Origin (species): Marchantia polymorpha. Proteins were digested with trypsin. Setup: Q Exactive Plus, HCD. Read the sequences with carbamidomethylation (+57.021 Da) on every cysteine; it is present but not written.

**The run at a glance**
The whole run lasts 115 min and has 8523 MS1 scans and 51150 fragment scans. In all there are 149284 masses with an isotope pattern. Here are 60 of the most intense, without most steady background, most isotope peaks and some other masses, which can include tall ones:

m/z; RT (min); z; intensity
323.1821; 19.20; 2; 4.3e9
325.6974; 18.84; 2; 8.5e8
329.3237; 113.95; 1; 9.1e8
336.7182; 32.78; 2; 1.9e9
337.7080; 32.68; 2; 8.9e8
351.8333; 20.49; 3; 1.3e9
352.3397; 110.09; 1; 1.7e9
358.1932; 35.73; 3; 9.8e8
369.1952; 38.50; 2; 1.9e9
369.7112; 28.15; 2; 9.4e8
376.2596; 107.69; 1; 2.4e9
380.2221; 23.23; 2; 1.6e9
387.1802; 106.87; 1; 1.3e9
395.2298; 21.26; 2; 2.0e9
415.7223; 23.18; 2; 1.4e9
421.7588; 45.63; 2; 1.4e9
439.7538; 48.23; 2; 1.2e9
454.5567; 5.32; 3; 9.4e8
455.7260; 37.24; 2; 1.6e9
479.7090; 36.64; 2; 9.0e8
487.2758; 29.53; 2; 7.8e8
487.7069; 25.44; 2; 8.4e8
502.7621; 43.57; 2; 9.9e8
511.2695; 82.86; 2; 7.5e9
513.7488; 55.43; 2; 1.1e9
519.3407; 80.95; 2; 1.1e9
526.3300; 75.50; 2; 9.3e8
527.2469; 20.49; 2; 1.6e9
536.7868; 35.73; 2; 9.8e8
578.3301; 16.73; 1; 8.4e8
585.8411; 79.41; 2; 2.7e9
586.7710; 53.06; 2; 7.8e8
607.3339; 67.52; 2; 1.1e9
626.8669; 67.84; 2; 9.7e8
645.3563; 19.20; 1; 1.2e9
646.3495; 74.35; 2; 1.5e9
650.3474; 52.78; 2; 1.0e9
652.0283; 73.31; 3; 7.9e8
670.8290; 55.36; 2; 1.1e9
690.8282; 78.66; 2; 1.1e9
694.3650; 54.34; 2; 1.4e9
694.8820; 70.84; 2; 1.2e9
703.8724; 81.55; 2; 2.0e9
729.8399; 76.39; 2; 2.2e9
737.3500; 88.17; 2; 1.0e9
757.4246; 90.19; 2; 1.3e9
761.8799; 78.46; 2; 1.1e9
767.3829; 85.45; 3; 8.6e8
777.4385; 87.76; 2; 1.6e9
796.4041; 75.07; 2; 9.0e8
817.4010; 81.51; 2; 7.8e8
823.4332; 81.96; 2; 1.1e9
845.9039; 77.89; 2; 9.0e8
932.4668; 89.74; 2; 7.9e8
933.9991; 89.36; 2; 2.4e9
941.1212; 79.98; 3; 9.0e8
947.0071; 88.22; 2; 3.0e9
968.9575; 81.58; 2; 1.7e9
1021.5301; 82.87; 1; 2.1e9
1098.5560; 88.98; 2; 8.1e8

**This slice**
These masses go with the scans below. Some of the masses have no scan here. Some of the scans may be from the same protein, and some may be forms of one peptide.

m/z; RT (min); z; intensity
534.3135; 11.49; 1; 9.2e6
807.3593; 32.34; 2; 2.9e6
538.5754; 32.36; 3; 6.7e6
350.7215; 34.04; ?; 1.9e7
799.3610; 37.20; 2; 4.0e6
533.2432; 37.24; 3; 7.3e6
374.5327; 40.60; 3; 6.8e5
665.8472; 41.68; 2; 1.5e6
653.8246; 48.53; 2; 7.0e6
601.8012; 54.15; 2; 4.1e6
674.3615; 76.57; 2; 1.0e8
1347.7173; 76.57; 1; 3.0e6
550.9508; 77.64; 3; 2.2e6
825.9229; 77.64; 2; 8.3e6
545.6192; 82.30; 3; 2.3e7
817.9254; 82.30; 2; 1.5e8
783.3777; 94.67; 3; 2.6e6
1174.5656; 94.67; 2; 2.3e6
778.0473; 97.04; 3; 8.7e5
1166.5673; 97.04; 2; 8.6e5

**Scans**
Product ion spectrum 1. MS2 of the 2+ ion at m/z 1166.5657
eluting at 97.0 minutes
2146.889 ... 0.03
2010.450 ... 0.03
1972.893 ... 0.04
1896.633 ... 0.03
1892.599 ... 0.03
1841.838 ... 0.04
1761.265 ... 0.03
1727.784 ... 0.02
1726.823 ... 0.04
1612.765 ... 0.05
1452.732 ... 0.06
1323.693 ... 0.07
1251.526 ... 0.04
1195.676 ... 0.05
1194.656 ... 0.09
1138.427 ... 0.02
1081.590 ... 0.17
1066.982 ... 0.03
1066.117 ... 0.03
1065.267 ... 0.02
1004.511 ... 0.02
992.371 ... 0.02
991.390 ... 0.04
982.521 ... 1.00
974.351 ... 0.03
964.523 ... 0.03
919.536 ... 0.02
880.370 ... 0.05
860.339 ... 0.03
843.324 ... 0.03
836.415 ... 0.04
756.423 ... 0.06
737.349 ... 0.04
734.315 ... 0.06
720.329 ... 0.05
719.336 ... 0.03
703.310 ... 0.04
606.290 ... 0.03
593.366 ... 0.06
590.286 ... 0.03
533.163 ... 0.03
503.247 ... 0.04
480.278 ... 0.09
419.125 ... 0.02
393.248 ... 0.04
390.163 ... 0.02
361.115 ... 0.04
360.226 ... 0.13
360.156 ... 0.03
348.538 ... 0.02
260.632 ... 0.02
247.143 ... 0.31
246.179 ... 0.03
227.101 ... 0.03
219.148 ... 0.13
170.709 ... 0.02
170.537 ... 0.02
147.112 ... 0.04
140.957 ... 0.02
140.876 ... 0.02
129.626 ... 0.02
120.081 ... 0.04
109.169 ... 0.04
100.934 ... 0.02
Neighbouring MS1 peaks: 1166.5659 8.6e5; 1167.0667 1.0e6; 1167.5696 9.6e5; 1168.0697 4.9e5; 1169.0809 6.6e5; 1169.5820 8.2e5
Possible peptides:
- VFIMDNCEELVPEYLSFVK | 99%
Annotated peaks: {"imm. F": 120.081, "y1": 147.112, "a2": 219.148, "internal PE": 227.101, "y2": 246.179, "b2": 247.143, "internal IMD": 360.156, "b3": 360.226, "internal MDN": 361.115, "internal PEY": 390.163, "y3": 393.248, "y4": 480.278, "internal PEYL": 503.247, "internal NCEE": 533.163, "y5": 593.366, "b5": 606.290, "b6-NH3": 703.310, "b6": 720.329, "internal PEYLSF": 737.349, "y6": 756.423, "b7": 880.370, "y8-H2O": 964.523, "y8": 982.521, "b8-H2O": 991.390, "b8-NH3": 992.371, "y9": 1081.590, "b9": 1138.427, "y10": 1194.656, "b10": 1251.526, "y11": 1323.693, "y12": 1452.732, "y13": 1612.765, "y14": 1726.823, "y15": 1841.838, "y16": 1972.893}

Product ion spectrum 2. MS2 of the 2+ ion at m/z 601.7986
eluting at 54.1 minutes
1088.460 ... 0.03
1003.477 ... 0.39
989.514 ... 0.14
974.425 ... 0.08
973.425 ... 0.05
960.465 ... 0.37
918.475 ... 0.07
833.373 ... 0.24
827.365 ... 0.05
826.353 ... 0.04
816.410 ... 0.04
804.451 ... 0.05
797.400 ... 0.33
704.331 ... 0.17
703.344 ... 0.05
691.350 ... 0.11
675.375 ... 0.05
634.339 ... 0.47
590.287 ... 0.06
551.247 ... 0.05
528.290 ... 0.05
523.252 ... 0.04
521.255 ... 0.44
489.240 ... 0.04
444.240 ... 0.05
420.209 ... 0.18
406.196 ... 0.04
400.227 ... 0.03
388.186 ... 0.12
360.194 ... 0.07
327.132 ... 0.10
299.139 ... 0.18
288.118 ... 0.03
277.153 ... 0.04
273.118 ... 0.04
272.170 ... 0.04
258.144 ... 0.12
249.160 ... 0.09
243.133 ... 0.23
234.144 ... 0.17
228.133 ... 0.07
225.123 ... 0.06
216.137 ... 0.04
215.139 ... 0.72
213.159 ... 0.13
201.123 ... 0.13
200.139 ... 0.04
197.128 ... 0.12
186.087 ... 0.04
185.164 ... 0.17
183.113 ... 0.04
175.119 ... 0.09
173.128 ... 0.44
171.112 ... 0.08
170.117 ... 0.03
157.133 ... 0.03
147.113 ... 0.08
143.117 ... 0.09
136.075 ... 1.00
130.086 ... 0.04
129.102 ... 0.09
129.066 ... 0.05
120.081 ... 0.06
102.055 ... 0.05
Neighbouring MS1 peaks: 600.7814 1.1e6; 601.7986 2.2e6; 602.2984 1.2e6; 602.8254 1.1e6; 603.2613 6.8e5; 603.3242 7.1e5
Possible peptides:
- EIYYITGESK | 99%
Annotated peaks: {"a1": 102.055, "y1-H2O": 129.102, "y1-NH3": 130.086, "imm. Y": 136.075, "y1": 147.113, "a2": 215.139, "y2-H2O": 216.137, "b2-H2O": 225.123, "y2": 234.144, "b2": 243.133, "internal IY-CO": 249.160, "internal IY": 277.153, "internal TGE": 288.118, "internal YY-CO": 299.139, "internal YY": 327.132, "b3-H2O": 388.186, "b3": 406.196, "y4": 420.209, "y5": 521.255, "b4-H2O": 551.247, "y6": 634.339, "y7": 797.400, "y8": 960.465}

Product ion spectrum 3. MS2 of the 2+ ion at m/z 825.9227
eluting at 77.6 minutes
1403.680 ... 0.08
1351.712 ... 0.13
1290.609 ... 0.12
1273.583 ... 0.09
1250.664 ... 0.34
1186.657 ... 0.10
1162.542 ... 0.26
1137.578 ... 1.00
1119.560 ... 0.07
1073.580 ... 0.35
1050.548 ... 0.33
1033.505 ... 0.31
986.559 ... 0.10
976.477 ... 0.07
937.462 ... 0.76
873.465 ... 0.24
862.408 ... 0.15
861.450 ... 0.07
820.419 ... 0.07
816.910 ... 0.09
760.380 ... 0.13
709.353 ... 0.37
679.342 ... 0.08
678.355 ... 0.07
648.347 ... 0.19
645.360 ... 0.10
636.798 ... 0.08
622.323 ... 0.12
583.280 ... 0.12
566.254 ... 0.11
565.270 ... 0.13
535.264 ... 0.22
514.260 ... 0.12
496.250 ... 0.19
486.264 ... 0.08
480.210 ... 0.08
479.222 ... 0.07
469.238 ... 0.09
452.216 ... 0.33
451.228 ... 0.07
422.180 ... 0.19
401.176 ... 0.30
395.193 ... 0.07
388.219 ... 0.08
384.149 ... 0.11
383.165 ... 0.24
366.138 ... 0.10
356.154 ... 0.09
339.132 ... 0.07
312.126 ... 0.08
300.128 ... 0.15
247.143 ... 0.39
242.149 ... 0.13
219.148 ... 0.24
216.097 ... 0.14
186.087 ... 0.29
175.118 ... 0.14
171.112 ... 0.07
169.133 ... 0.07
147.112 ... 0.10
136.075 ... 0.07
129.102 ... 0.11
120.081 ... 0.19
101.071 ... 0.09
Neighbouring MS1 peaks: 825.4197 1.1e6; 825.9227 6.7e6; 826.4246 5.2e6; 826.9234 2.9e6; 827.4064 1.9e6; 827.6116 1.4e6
Possible peptides:
- ANNTLSIIDSGIGM(ox)TK | 99%
Annotated peaks: {"y1-H2O": 129.102, "y1": 147.112, "internal GI": 171.112, "b2": 186.087, "internal NT": 216.097, "b3": 300.128, "b4-H2O": 383.165, "b4-NH3": 384.149, "y4-CH4SO": 388.219, "y3": 395.193, "b4": 401.176, "y4": 452.216, "y9++": 469.238, "a5": 486.264, "b5-H2O": 496.250, "b5": 514.260, "b6-H2O": 583.280, "y6": 622.323, "y7": 709.353, "y8-CH4SO": 760.380, "p-H2O++": 816.910, "y9-CH4SO": 873.465, "y9": 937.462, "y10": 1050.548, "y11-CH4SO": 1073.580, "y11-H2O": 1119.560, "y11": 1137.578, "y12-CH4SO": 1186.657, "y12": 1250.664, "y13": 1351.712, "b14": 1403.680}

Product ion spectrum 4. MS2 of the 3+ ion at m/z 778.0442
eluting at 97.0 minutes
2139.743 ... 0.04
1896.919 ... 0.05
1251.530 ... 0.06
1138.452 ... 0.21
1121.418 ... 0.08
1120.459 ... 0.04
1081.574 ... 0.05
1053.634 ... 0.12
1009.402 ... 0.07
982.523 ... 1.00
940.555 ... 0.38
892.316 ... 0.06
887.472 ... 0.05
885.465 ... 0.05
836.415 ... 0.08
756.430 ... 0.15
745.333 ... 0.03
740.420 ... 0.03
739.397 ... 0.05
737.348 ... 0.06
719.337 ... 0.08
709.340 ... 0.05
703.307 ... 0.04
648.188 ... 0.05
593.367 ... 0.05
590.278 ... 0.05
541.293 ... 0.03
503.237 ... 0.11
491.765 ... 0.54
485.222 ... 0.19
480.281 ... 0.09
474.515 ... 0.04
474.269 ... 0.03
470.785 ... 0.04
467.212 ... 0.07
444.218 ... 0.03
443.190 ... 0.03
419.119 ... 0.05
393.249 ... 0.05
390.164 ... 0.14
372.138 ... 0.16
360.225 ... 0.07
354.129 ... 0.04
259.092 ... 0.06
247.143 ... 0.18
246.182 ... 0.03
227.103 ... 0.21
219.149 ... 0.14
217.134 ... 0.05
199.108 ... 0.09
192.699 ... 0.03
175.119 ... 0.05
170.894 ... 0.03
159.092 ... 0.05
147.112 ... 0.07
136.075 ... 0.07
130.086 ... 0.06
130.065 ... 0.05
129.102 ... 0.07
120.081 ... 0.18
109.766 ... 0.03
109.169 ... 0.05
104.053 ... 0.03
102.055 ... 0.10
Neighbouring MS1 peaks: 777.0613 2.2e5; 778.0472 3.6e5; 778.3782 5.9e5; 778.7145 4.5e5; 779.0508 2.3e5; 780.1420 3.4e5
Same neutral mass as scan 1, at another charge and at about the same time. Shared peaks include that scan's y1, y2, y3, y4, y5, y6, y8 and y9.
Possible peptides:
- VFIMDNCEELVPEYLSFVK | 99%
Annotated peaks: {"imm. E": 102.055, "imm. M": 104.053, "imm. F": 120.081, "y1-H2O": 129.102, "y1-NH3": 130.086, "imm. Y": 136.075, "y1": 147.112, "internal PE-CO": 199.108, "a2": 219.149, "internal PE": 227.103, "y2": 246.182, "b2": 247.143, "internal EE": 259.092, "b3": 360.225, "internal PEY": 390.164, "y3": 393.249, "internal CEE": 419.119, "y4": 480.281, "y8++": 491.765, "y9++": 541.293, "internal PEYLS": 590.278, "y5": 593.367, "b6-NH3": 703.307, "internal PEYLSF": 737.348, "y6-NH3": 739.397, "y6": 756.430, "y7": 885.465, "y8": 982.523, "b8": 1009.402, "y9": 1081.574, "b9-H2O": 1120.459, "b9-NH3": 1121.418, "b9": 1138.452, "b10": 1251.530}

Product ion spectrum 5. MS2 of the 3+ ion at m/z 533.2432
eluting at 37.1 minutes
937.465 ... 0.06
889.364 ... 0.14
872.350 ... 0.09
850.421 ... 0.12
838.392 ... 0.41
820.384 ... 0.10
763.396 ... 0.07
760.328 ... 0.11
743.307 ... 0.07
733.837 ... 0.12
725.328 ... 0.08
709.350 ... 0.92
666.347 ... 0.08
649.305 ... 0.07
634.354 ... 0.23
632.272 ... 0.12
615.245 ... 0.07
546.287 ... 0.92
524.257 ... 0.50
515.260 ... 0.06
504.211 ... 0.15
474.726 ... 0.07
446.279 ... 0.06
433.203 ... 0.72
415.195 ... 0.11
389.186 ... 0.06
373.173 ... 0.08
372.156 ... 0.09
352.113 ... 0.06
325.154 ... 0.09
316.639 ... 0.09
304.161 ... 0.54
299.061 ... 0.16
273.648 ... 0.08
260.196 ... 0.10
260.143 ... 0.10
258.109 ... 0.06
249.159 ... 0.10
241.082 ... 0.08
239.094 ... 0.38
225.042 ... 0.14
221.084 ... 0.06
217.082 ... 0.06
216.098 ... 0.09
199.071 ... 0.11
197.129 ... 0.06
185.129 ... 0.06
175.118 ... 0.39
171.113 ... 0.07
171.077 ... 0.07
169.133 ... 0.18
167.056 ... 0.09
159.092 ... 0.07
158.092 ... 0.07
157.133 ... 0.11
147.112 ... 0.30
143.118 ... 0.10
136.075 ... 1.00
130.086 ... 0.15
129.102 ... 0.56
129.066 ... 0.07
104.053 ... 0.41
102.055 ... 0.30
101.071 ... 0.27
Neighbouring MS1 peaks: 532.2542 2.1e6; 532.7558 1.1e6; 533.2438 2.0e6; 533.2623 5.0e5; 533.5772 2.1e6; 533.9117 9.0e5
Possible peptides:
- MKEDQQEYLEER | 99%
Annotated peaks: {"imm. Q": 101.071, "imm. E": 102.055, "imm. M": 104.053, "imm. Y": 136.075, "y1-NH3": 158.092, "y1": 175.118, "internal QE": 258.109, "b2": 260.143, "y4++": 273.648, "y2": 304.161, "b5++": 316.639, "b3-NH3": 372.156, "internal KED": 373.173, "b3": 389.186, "y3-H2O": 415.195, "y3": 433.203, "y7-H2O++": 474.726, "b4": 504.211, "y4": 546.287, "b5-NH3": 615.245, "b5": 632.272, "y5": 709.350, "y11-NH3++": 725.328, "y11++": 733.837, "b6-NH3": 743.307, "b6": 760.328, "y6-H2O": 820.384, "y6": 838.392, "b7-NH3": 872.350, "b7": 889.364}

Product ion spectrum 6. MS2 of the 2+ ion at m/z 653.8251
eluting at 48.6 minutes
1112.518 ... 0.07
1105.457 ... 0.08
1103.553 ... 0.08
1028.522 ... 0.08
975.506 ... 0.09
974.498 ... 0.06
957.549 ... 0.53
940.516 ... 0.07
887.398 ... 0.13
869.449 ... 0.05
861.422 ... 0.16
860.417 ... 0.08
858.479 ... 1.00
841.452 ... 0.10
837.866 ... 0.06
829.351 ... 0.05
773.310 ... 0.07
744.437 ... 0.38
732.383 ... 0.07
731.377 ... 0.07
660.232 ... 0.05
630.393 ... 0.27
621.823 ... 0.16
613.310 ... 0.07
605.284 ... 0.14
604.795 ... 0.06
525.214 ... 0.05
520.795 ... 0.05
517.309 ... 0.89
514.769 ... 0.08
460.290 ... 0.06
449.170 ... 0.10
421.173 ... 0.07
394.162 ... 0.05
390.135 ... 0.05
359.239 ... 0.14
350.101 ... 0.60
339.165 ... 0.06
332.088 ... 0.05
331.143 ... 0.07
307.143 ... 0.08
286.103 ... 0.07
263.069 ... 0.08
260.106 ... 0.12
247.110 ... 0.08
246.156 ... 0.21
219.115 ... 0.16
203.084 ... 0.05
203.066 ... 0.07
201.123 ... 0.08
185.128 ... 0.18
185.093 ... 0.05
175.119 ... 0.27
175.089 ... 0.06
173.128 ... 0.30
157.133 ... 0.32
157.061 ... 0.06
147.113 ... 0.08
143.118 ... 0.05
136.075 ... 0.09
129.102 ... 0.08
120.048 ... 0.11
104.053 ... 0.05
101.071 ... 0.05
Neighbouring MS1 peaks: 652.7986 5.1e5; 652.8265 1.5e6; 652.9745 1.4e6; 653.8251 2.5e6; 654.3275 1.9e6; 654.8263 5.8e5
Possible peptides:
- SDM(ox)VNNLGTIAR | 99%
Annotated peaks: {"imm. M": 104.053, "internal IA-CO": 157.133, "y1": 175.119, "internal IA": 185.128, "b2": 203.066, "internal M(ox)V-CO": 219.115, "y2": 246.156, "internal M(ox)V": 247.110, "internal DM(ox)": 263.069, "b3-CH4SO": 286.103, "b3-H2O": 332.088, "b3": 350.101, "y3": 359.239, "a4": 421.173, "b4": 449.170, "y4": 460.290, "y5": 517.309, "p-CH4SO++": 621.823, "y6": 630.393, "b6-NH3": 660.232, "y7": 744.437, "b7-NH3": 773.310, "b8-H2O": 829.351, "y8-NH3": 841.452, "y8": 858.479, "y9-NH3": 940.516, "y9": 957.549}

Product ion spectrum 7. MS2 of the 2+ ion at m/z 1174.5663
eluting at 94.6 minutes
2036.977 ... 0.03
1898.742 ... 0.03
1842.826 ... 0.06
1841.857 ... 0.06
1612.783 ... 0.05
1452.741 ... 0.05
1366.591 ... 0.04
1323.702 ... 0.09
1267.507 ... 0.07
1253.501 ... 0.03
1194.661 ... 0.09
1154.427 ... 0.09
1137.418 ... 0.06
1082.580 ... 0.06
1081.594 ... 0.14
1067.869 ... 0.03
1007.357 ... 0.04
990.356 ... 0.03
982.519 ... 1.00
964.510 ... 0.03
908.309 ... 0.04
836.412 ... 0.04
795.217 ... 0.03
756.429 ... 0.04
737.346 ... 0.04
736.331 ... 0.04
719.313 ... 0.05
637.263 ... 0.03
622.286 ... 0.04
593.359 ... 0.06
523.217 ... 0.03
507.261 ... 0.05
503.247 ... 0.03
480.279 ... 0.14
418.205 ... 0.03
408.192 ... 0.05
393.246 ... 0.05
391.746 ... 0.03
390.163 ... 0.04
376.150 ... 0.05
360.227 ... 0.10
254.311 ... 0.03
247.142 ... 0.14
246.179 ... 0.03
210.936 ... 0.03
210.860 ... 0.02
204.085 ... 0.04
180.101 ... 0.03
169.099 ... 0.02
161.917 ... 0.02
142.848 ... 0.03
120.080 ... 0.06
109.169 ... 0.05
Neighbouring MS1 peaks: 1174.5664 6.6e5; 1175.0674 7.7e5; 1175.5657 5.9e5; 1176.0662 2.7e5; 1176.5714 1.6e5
Relative to scan 1, this peptide measures about 16.00 Da heavier. Shared peaks include that scan's y6, y8, y9, y10, y11, y12, y13 and y15. Moved by the same mass: that scan's b5 to 622.286, b6 to 736.331, b9 to 1154.427, b10 to 1267.507.
Possible peptides:
- VFIM(ox)DNCEELVPEYLSFVK | 99%
Annotated peaks: {"imm. F": 120.080, "y2": 246.179, "b2": 247.142, "b3": 360.227, "internal IM(ox)D": 376.150, "internal PEY": 390.163, "y3": 393.246, "internal FIM(ox)": 408.192, "y4": 480.279, "internal PEYL": 503.247, "b4": 507.261, "internal FIM(ox)D": 523.217, "y5": 593.359, "b5": 622.286, "b6-NH3": 719.313, "b6": 736.331, "internal PEYLSF": 737.346, "y6": 756.429, "y8-H2O": 964.510, "y8": 982.519, "y9": 1081.594, "b9-NH3": 1137.418, "b9": 1154.427, "y10": 1194.661, "b10": 1267.507, "y11": 1323.702, "b11": 1366.591, "y12": 1452.741, "y13": 1612.783, "y15": 1841.857}

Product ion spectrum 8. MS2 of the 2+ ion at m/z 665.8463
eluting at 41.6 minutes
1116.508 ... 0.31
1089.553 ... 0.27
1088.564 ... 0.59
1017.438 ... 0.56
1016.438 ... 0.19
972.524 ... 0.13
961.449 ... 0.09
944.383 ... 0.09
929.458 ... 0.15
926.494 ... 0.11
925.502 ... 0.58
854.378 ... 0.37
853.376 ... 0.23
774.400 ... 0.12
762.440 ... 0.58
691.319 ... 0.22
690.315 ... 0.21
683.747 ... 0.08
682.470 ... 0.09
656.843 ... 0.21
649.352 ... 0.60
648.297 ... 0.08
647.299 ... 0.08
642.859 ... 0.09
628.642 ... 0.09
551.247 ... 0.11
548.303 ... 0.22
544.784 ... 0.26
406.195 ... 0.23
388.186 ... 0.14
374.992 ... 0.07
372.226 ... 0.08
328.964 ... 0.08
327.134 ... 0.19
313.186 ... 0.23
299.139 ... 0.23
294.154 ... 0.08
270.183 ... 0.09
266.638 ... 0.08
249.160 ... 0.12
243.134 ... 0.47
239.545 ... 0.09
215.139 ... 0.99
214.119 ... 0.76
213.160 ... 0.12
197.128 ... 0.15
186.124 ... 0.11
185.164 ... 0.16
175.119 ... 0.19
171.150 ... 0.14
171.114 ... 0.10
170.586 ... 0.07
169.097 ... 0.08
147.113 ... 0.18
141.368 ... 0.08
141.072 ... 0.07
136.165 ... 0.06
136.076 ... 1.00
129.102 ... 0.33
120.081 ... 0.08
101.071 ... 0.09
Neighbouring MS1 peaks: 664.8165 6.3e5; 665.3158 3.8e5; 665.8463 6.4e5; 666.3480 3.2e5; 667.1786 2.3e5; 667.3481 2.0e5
Against scan 2, this peptide measures about 128.10 Da heavier. The peaks in common include that scan's b2, b3 and y1. Moved by the same mass: scan 2's y4 to 548.303 (y5 here), y5 to 649.352 (y6 here), y6 to 762.440 (y7 here), y7 to 925.502 (y8 here), y8 to 1088.564 (y9 here).
Possible peptides:
- EIYYITGESKK | 99%
Annotated peaks: {"y1-H2O": 129.102, "imm. Y": 136.076, "y1": 147.113, "a2": 215.139, "b2": 243.134, "internal YY-CO": 299.139, "internal YY": 327.134, "b3-H2O": 388.186, "b3": 406.195, "y9++": 544.784, "y5": 548.303, "b4-H2O": 551.247, "y6": 649.352, "p-H2O++": 656.843, "y7": 762.440, "y8": 925.502, "y9": 1088.564}
Likely interfering peptide: VNVYYNEASGGR, 2+, precursor 664.81. Ions: y1 175.119, b2 214.119, b3 313.186, y7 690.315, y8 853.376, y9 1016.438

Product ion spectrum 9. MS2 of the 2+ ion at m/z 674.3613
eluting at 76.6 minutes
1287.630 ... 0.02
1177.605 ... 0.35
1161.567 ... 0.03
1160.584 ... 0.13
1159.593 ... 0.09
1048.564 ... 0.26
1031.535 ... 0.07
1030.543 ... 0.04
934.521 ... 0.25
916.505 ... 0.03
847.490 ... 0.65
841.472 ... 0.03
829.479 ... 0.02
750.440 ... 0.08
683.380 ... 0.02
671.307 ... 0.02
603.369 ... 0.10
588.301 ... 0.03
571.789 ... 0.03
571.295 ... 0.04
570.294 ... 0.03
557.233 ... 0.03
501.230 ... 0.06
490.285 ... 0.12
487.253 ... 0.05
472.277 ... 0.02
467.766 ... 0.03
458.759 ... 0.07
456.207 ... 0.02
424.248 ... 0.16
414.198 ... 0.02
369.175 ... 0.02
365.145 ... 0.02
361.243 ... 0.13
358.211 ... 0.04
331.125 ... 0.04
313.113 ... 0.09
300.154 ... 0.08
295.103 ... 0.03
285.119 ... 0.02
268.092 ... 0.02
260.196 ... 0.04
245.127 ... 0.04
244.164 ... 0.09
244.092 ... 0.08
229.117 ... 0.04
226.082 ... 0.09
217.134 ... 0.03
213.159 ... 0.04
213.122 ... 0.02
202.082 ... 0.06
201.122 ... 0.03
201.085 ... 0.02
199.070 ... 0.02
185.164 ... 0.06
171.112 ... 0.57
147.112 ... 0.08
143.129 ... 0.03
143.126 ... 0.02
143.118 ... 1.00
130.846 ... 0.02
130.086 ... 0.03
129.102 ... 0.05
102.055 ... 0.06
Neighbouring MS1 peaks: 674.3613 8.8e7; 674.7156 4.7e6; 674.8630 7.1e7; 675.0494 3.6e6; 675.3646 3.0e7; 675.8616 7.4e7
Possible peptides:
- AVENSPFLETLK | 99%
Annotated peaks: {"imm. E": 102.055, "y1-H2O": 129.102, "y1-NH3": 130.086, "a2": 143.118, "y1": 147.112, "b2": 171.112, "internal VE-CO": 201.122, "internal NS": 202.082, "internal PF-CO": 217.134, "internal EN-H2O": 226.082, "internal VE": 229.117, "internal EN": 244.092, "internal PF": 245.127, "y2": 260.196, "b3": 300.154, "internal ENS-H2O": 313.113, "internal ENS": 331.125, "internal PFL": 358.211, "y3": 361.243, "b4": 414.198, "y7++": 424.248, "y8-H2O++": 458.759, "y8++": 467.766, "y4-H2O": 472.277, "internal PFLE": 487.253, "y4": 490.285, "b5": 501.230, "internal PFLET": 588.301, "y5": 603.369, "y6": 750.440, "y7-H2O": 829.479, "y7": 847.490, "y8-H2O": 916.505, "y8": 934.521, "y9-NH3": 1031.535, "y9": 1048.564, "y10-H2O": 1159.593, "y10-NH3": 1160.584, "y10": 1177.605}

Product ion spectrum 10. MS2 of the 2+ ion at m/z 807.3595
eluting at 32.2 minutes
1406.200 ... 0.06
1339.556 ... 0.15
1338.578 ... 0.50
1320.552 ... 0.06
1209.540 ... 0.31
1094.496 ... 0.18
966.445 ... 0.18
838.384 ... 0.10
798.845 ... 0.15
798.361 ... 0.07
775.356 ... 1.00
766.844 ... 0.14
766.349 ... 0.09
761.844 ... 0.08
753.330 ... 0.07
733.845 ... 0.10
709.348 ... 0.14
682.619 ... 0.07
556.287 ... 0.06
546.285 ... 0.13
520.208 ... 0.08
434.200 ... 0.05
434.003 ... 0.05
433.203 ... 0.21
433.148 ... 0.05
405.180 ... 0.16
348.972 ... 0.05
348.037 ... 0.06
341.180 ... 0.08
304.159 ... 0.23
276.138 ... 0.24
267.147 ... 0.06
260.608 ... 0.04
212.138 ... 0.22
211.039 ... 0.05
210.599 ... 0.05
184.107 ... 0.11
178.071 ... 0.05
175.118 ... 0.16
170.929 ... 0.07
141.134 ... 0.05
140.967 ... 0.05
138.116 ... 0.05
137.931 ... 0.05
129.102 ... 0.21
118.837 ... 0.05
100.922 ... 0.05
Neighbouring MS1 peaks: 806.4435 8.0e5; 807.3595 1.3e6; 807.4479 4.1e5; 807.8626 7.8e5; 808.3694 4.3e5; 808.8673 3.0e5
Compared with scan 5, this peptide measures about 16.00 Da heavier. The peaks in common include that scan's y1, y2, y3, y4, y5, y6 and y11++. Moved by the same mass: scan 5's b2 to 276.138, b3 to 405.180, b4 to 520.208.
Possible peptides:
- M(ox)KEDQQEYLEER | 99%
Annotated peaks: {"y1": 175.118, "b2-CH4SO": 212.138, "b2": 276.138, "y2": 304.159, "b3-CH4SO": 341.180, "b3": 405.180, "y3": 433.203, "b4": 520.208, "y4": 546.285, "y5": 709.348, "y11++": 733.845, "p-CH4SO++": 775.356, "p-H2O++": 798.361, "p-NH3++": 798.845, "y6": 838.384, "y7": 966.445, "y8": 1094.496, "y9": 1209.540, "y10-H2O": 1320.552, "y10": 1338.578}

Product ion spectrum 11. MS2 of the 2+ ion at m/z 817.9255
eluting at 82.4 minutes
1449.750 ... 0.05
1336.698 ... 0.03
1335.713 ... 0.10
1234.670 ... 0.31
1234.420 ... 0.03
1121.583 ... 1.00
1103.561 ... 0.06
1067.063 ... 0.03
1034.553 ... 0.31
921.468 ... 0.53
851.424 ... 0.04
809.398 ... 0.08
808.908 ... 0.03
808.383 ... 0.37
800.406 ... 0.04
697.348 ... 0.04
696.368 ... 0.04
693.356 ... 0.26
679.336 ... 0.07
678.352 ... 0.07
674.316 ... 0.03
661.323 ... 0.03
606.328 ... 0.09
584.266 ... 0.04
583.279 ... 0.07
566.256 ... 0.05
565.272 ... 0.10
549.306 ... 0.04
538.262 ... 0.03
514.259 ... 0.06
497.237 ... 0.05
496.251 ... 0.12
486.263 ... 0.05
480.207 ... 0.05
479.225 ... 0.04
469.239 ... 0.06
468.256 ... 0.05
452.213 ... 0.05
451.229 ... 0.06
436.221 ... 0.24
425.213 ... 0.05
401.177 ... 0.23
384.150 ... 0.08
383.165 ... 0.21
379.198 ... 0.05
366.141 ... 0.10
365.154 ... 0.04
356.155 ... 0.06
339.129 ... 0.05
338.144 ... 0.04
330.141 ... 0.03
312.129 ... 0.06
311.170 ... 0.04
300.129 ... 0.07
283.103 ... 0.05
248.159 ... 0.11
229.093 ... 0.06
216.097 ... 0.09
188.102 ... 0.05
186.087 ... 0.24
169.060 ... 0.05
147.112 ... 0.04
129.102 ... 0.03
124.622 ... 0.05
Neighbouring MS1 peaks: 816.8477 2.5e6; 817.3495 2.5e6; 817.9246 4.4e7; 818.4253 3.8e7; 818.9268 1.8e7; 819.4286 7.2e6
Relative to scan 3, the neutral mass is about 15.99 Da lighter. Recurring here: that scan's b2, b3, b4, b5 and y1. Moved by the same mass: scan 3's y3 to 379.198, y4 to 436.221, y6 to 606.328, y7 to 693.356, y9 to 921.468.
Possible peptides:
- ANNTLSIIDSGIGMTK | 99%
Annotated peaks: {"y1-H2O": 129.102, "y1": 147.112, "b2-NH3": 169.060, "b2": 186.087, "internal NT-CO": 188.102, "internal NT": 216.097, "internal NN": 229.093, "y2": 248.159, "b3-NH3": 283.103, "b3": 300.129, "internal NNT-H2O": 312.129, "internal NNT": 330.141, "y3": 379.198, "b4-H2O": 383.165, "b4-NH3": 384.150, "b4": 401.177, "y4": 436.221, "a5": 486.263, "b5-H2O": 496.251, "b5-NH3": 497.237, "b5": 514.259, "y5": 549.306, "b6-H2O": 583.279, "b6-NH3": 584.266, "y6": 606.328, "y7": 693.356, "b7-H2O": 696.368, "b7-NH3": 697.348, "y8": 808.383, "p-H2O++": 808.908, "y9": 921.468, "y10": 1034.553, "y11-H2O": 1103.561, "y11": 1121.583, "y12": 1234.670, "y13": 1335.713, "y14": 1449.750}

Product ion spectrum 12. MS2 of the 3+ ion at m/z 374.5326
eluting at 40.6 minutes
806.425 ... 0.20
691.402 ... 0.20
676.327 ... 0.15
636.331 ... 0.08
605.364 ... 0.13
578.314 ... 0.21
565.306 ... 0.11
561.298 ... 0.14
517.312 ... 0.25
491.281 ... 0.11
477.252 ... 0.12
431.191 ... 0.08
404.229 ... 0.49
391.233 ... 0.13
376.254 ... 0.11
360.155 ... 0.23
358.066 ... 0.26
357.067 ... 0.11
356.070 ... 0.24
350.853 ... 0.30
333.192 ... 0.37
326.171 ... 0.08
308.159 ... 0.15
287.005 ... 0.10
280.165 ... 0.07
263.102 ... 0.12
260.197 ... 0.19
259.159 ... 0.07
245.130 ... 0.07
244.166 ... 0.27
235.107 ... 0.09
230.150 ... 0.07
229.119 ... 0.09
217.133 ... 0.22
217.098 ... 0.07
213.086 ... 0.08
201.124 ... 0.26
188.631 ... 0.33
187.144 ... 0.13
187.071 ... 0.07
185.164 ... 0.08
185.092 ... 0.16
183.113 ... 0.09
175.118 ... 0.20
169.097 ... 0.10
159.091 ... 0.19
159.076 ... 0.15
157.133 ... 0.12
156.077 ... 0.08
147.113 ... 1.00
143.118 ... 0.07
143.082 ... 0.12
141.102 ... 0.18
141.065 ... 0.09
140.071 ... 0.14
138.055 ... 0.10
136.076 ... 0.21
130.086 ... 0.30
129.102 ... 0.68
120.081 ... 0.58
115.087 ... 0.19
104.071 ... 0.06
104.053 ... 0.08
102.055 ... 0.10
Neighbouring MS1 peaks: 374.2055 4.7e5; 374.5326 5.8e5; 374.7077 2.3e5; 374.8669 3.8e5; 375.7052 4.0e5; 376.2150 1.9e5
Possible peptides:
- APFDLSDTKK | 99%
Annotated peaks: {"imm. F": 120.081, "y1-H2O": 129.102, "y1-NH3": 130.086, "a2": 141.102, "y1": 147.113, "b2": 169.097, "y3++": 188.631, "y9+++": 350.853, "internal PFD": 360.155, "y3": 376.254, "b4": 431.191, "y8++": 477.252, "y4": 491.281, "p++": 561.298, "y5": 578.314, "y6": 691.402, "y7": 806.425}

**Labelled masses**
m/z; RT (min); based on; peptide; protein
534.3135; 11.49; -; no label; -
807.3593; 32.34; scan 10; M(ox)KEDQQEYLEER; Histidine kinase/HSP90-like ATPase domain-containing protein (A0A176VW23)
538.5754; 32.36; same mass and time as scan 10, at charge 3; M(ox)KEDQQEYLEER; Histidine kinase/HSP90-like ATPase domain-containing protein (A0A176VW23)
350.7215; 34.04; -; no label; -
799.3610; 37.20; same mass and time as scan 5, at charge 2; MKEDQQEYLEER; Histidine kinase/HSP90-like ATPase domain-containing protein (A0A176VW23)
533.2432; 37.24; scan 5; MKEDQQEYLEER; Histidine kinase/HSP90-like ATPase domain-containing protein (A0A176VW23)
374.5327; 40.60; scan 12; APFDLSDTKK; Histidine kinase/HSP90-like ATPase domain-containing protein (A0A176VW23)
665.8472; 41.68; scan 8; EIYYITGESKK; Histidine kinase/HSP90-like ATPase domain-containing protein (A0A176VW23)
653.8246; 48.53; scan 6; SDM(ox)VNNLGTIAR; Histidine kinase/HSP90-like ATPase domain-containing protein (A0A176VW23)
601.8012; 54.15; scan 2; EIYYITGESK; Histidine kinase/HSP90-like ATPase domain-containing protein (A0A176VW23)
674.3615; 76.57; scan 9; AVENSPFLETLK; Histidine kinase/HSP90-like ATPase domain-containing protein (A0A176VW23)
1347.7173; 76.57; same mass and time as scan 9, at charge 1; AVENSPFLETLK; Histidine kinase/HSP90-like ATPase domain-containing protein (A0A176VW23)
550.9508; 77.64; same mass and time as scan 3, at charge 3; ANNTLSIIDSGIGM(ox)TK; Histidine kinase/HSP90-like ATPase domain-containing protein (A0A176VW23)
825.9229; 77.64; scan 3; ANNTLSIIDSGIGM(ox)TK; Histidine kinase/HSP90-like ATPase domain-containing protein (A0A176VW23)
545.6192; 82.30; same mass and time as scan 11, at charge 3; ANNTLSIIDSGIGMTK; Histidine kinase/HSP90-like ATPase domain-containing protein (A0A176VW23)
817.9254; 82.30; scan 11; ANNTLSIIDSGIGMTK; Histidine kinase/HSP90-like ATPase domain-containing protein (A0A176VW23)
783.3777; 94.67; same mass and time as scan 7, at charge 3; VFIM(ox)DNCEELVPEYLSFVK; Histidine kinase/HSP90-like ATPase domain-containing protein (A0A176VW23)
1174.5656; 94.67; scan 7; VFIM(ox)DNCEELVPEYLSFVK; Histidine kinase/HSP90-like ATPase domain-containing protein (A0A176VW23)
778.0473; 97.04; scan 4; VFIMDNCEELVPEYLSFVK; Histidine kinase/HSP90-like ATPase domain-containing protein (A0A176VW23)
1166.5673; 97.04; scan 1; VFIMDNCEELVPEYLSFVK; Histidine kinase/HSP90-like ATPase domain-containing protein (A0A176VW23)

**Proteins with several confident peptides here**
- Scans 1, 2, 3, 4, 5, 6, 7, 8, 9, 10, 11 and 12: 8 peptides of Histidine kinase/HSP90-like ATPase domain-containing protein (AXG93_523s1080, A0A176VW23). These scans cover residues 202-229, 308-319, 444-453, 465-483 and 587-609 of its 825 residues.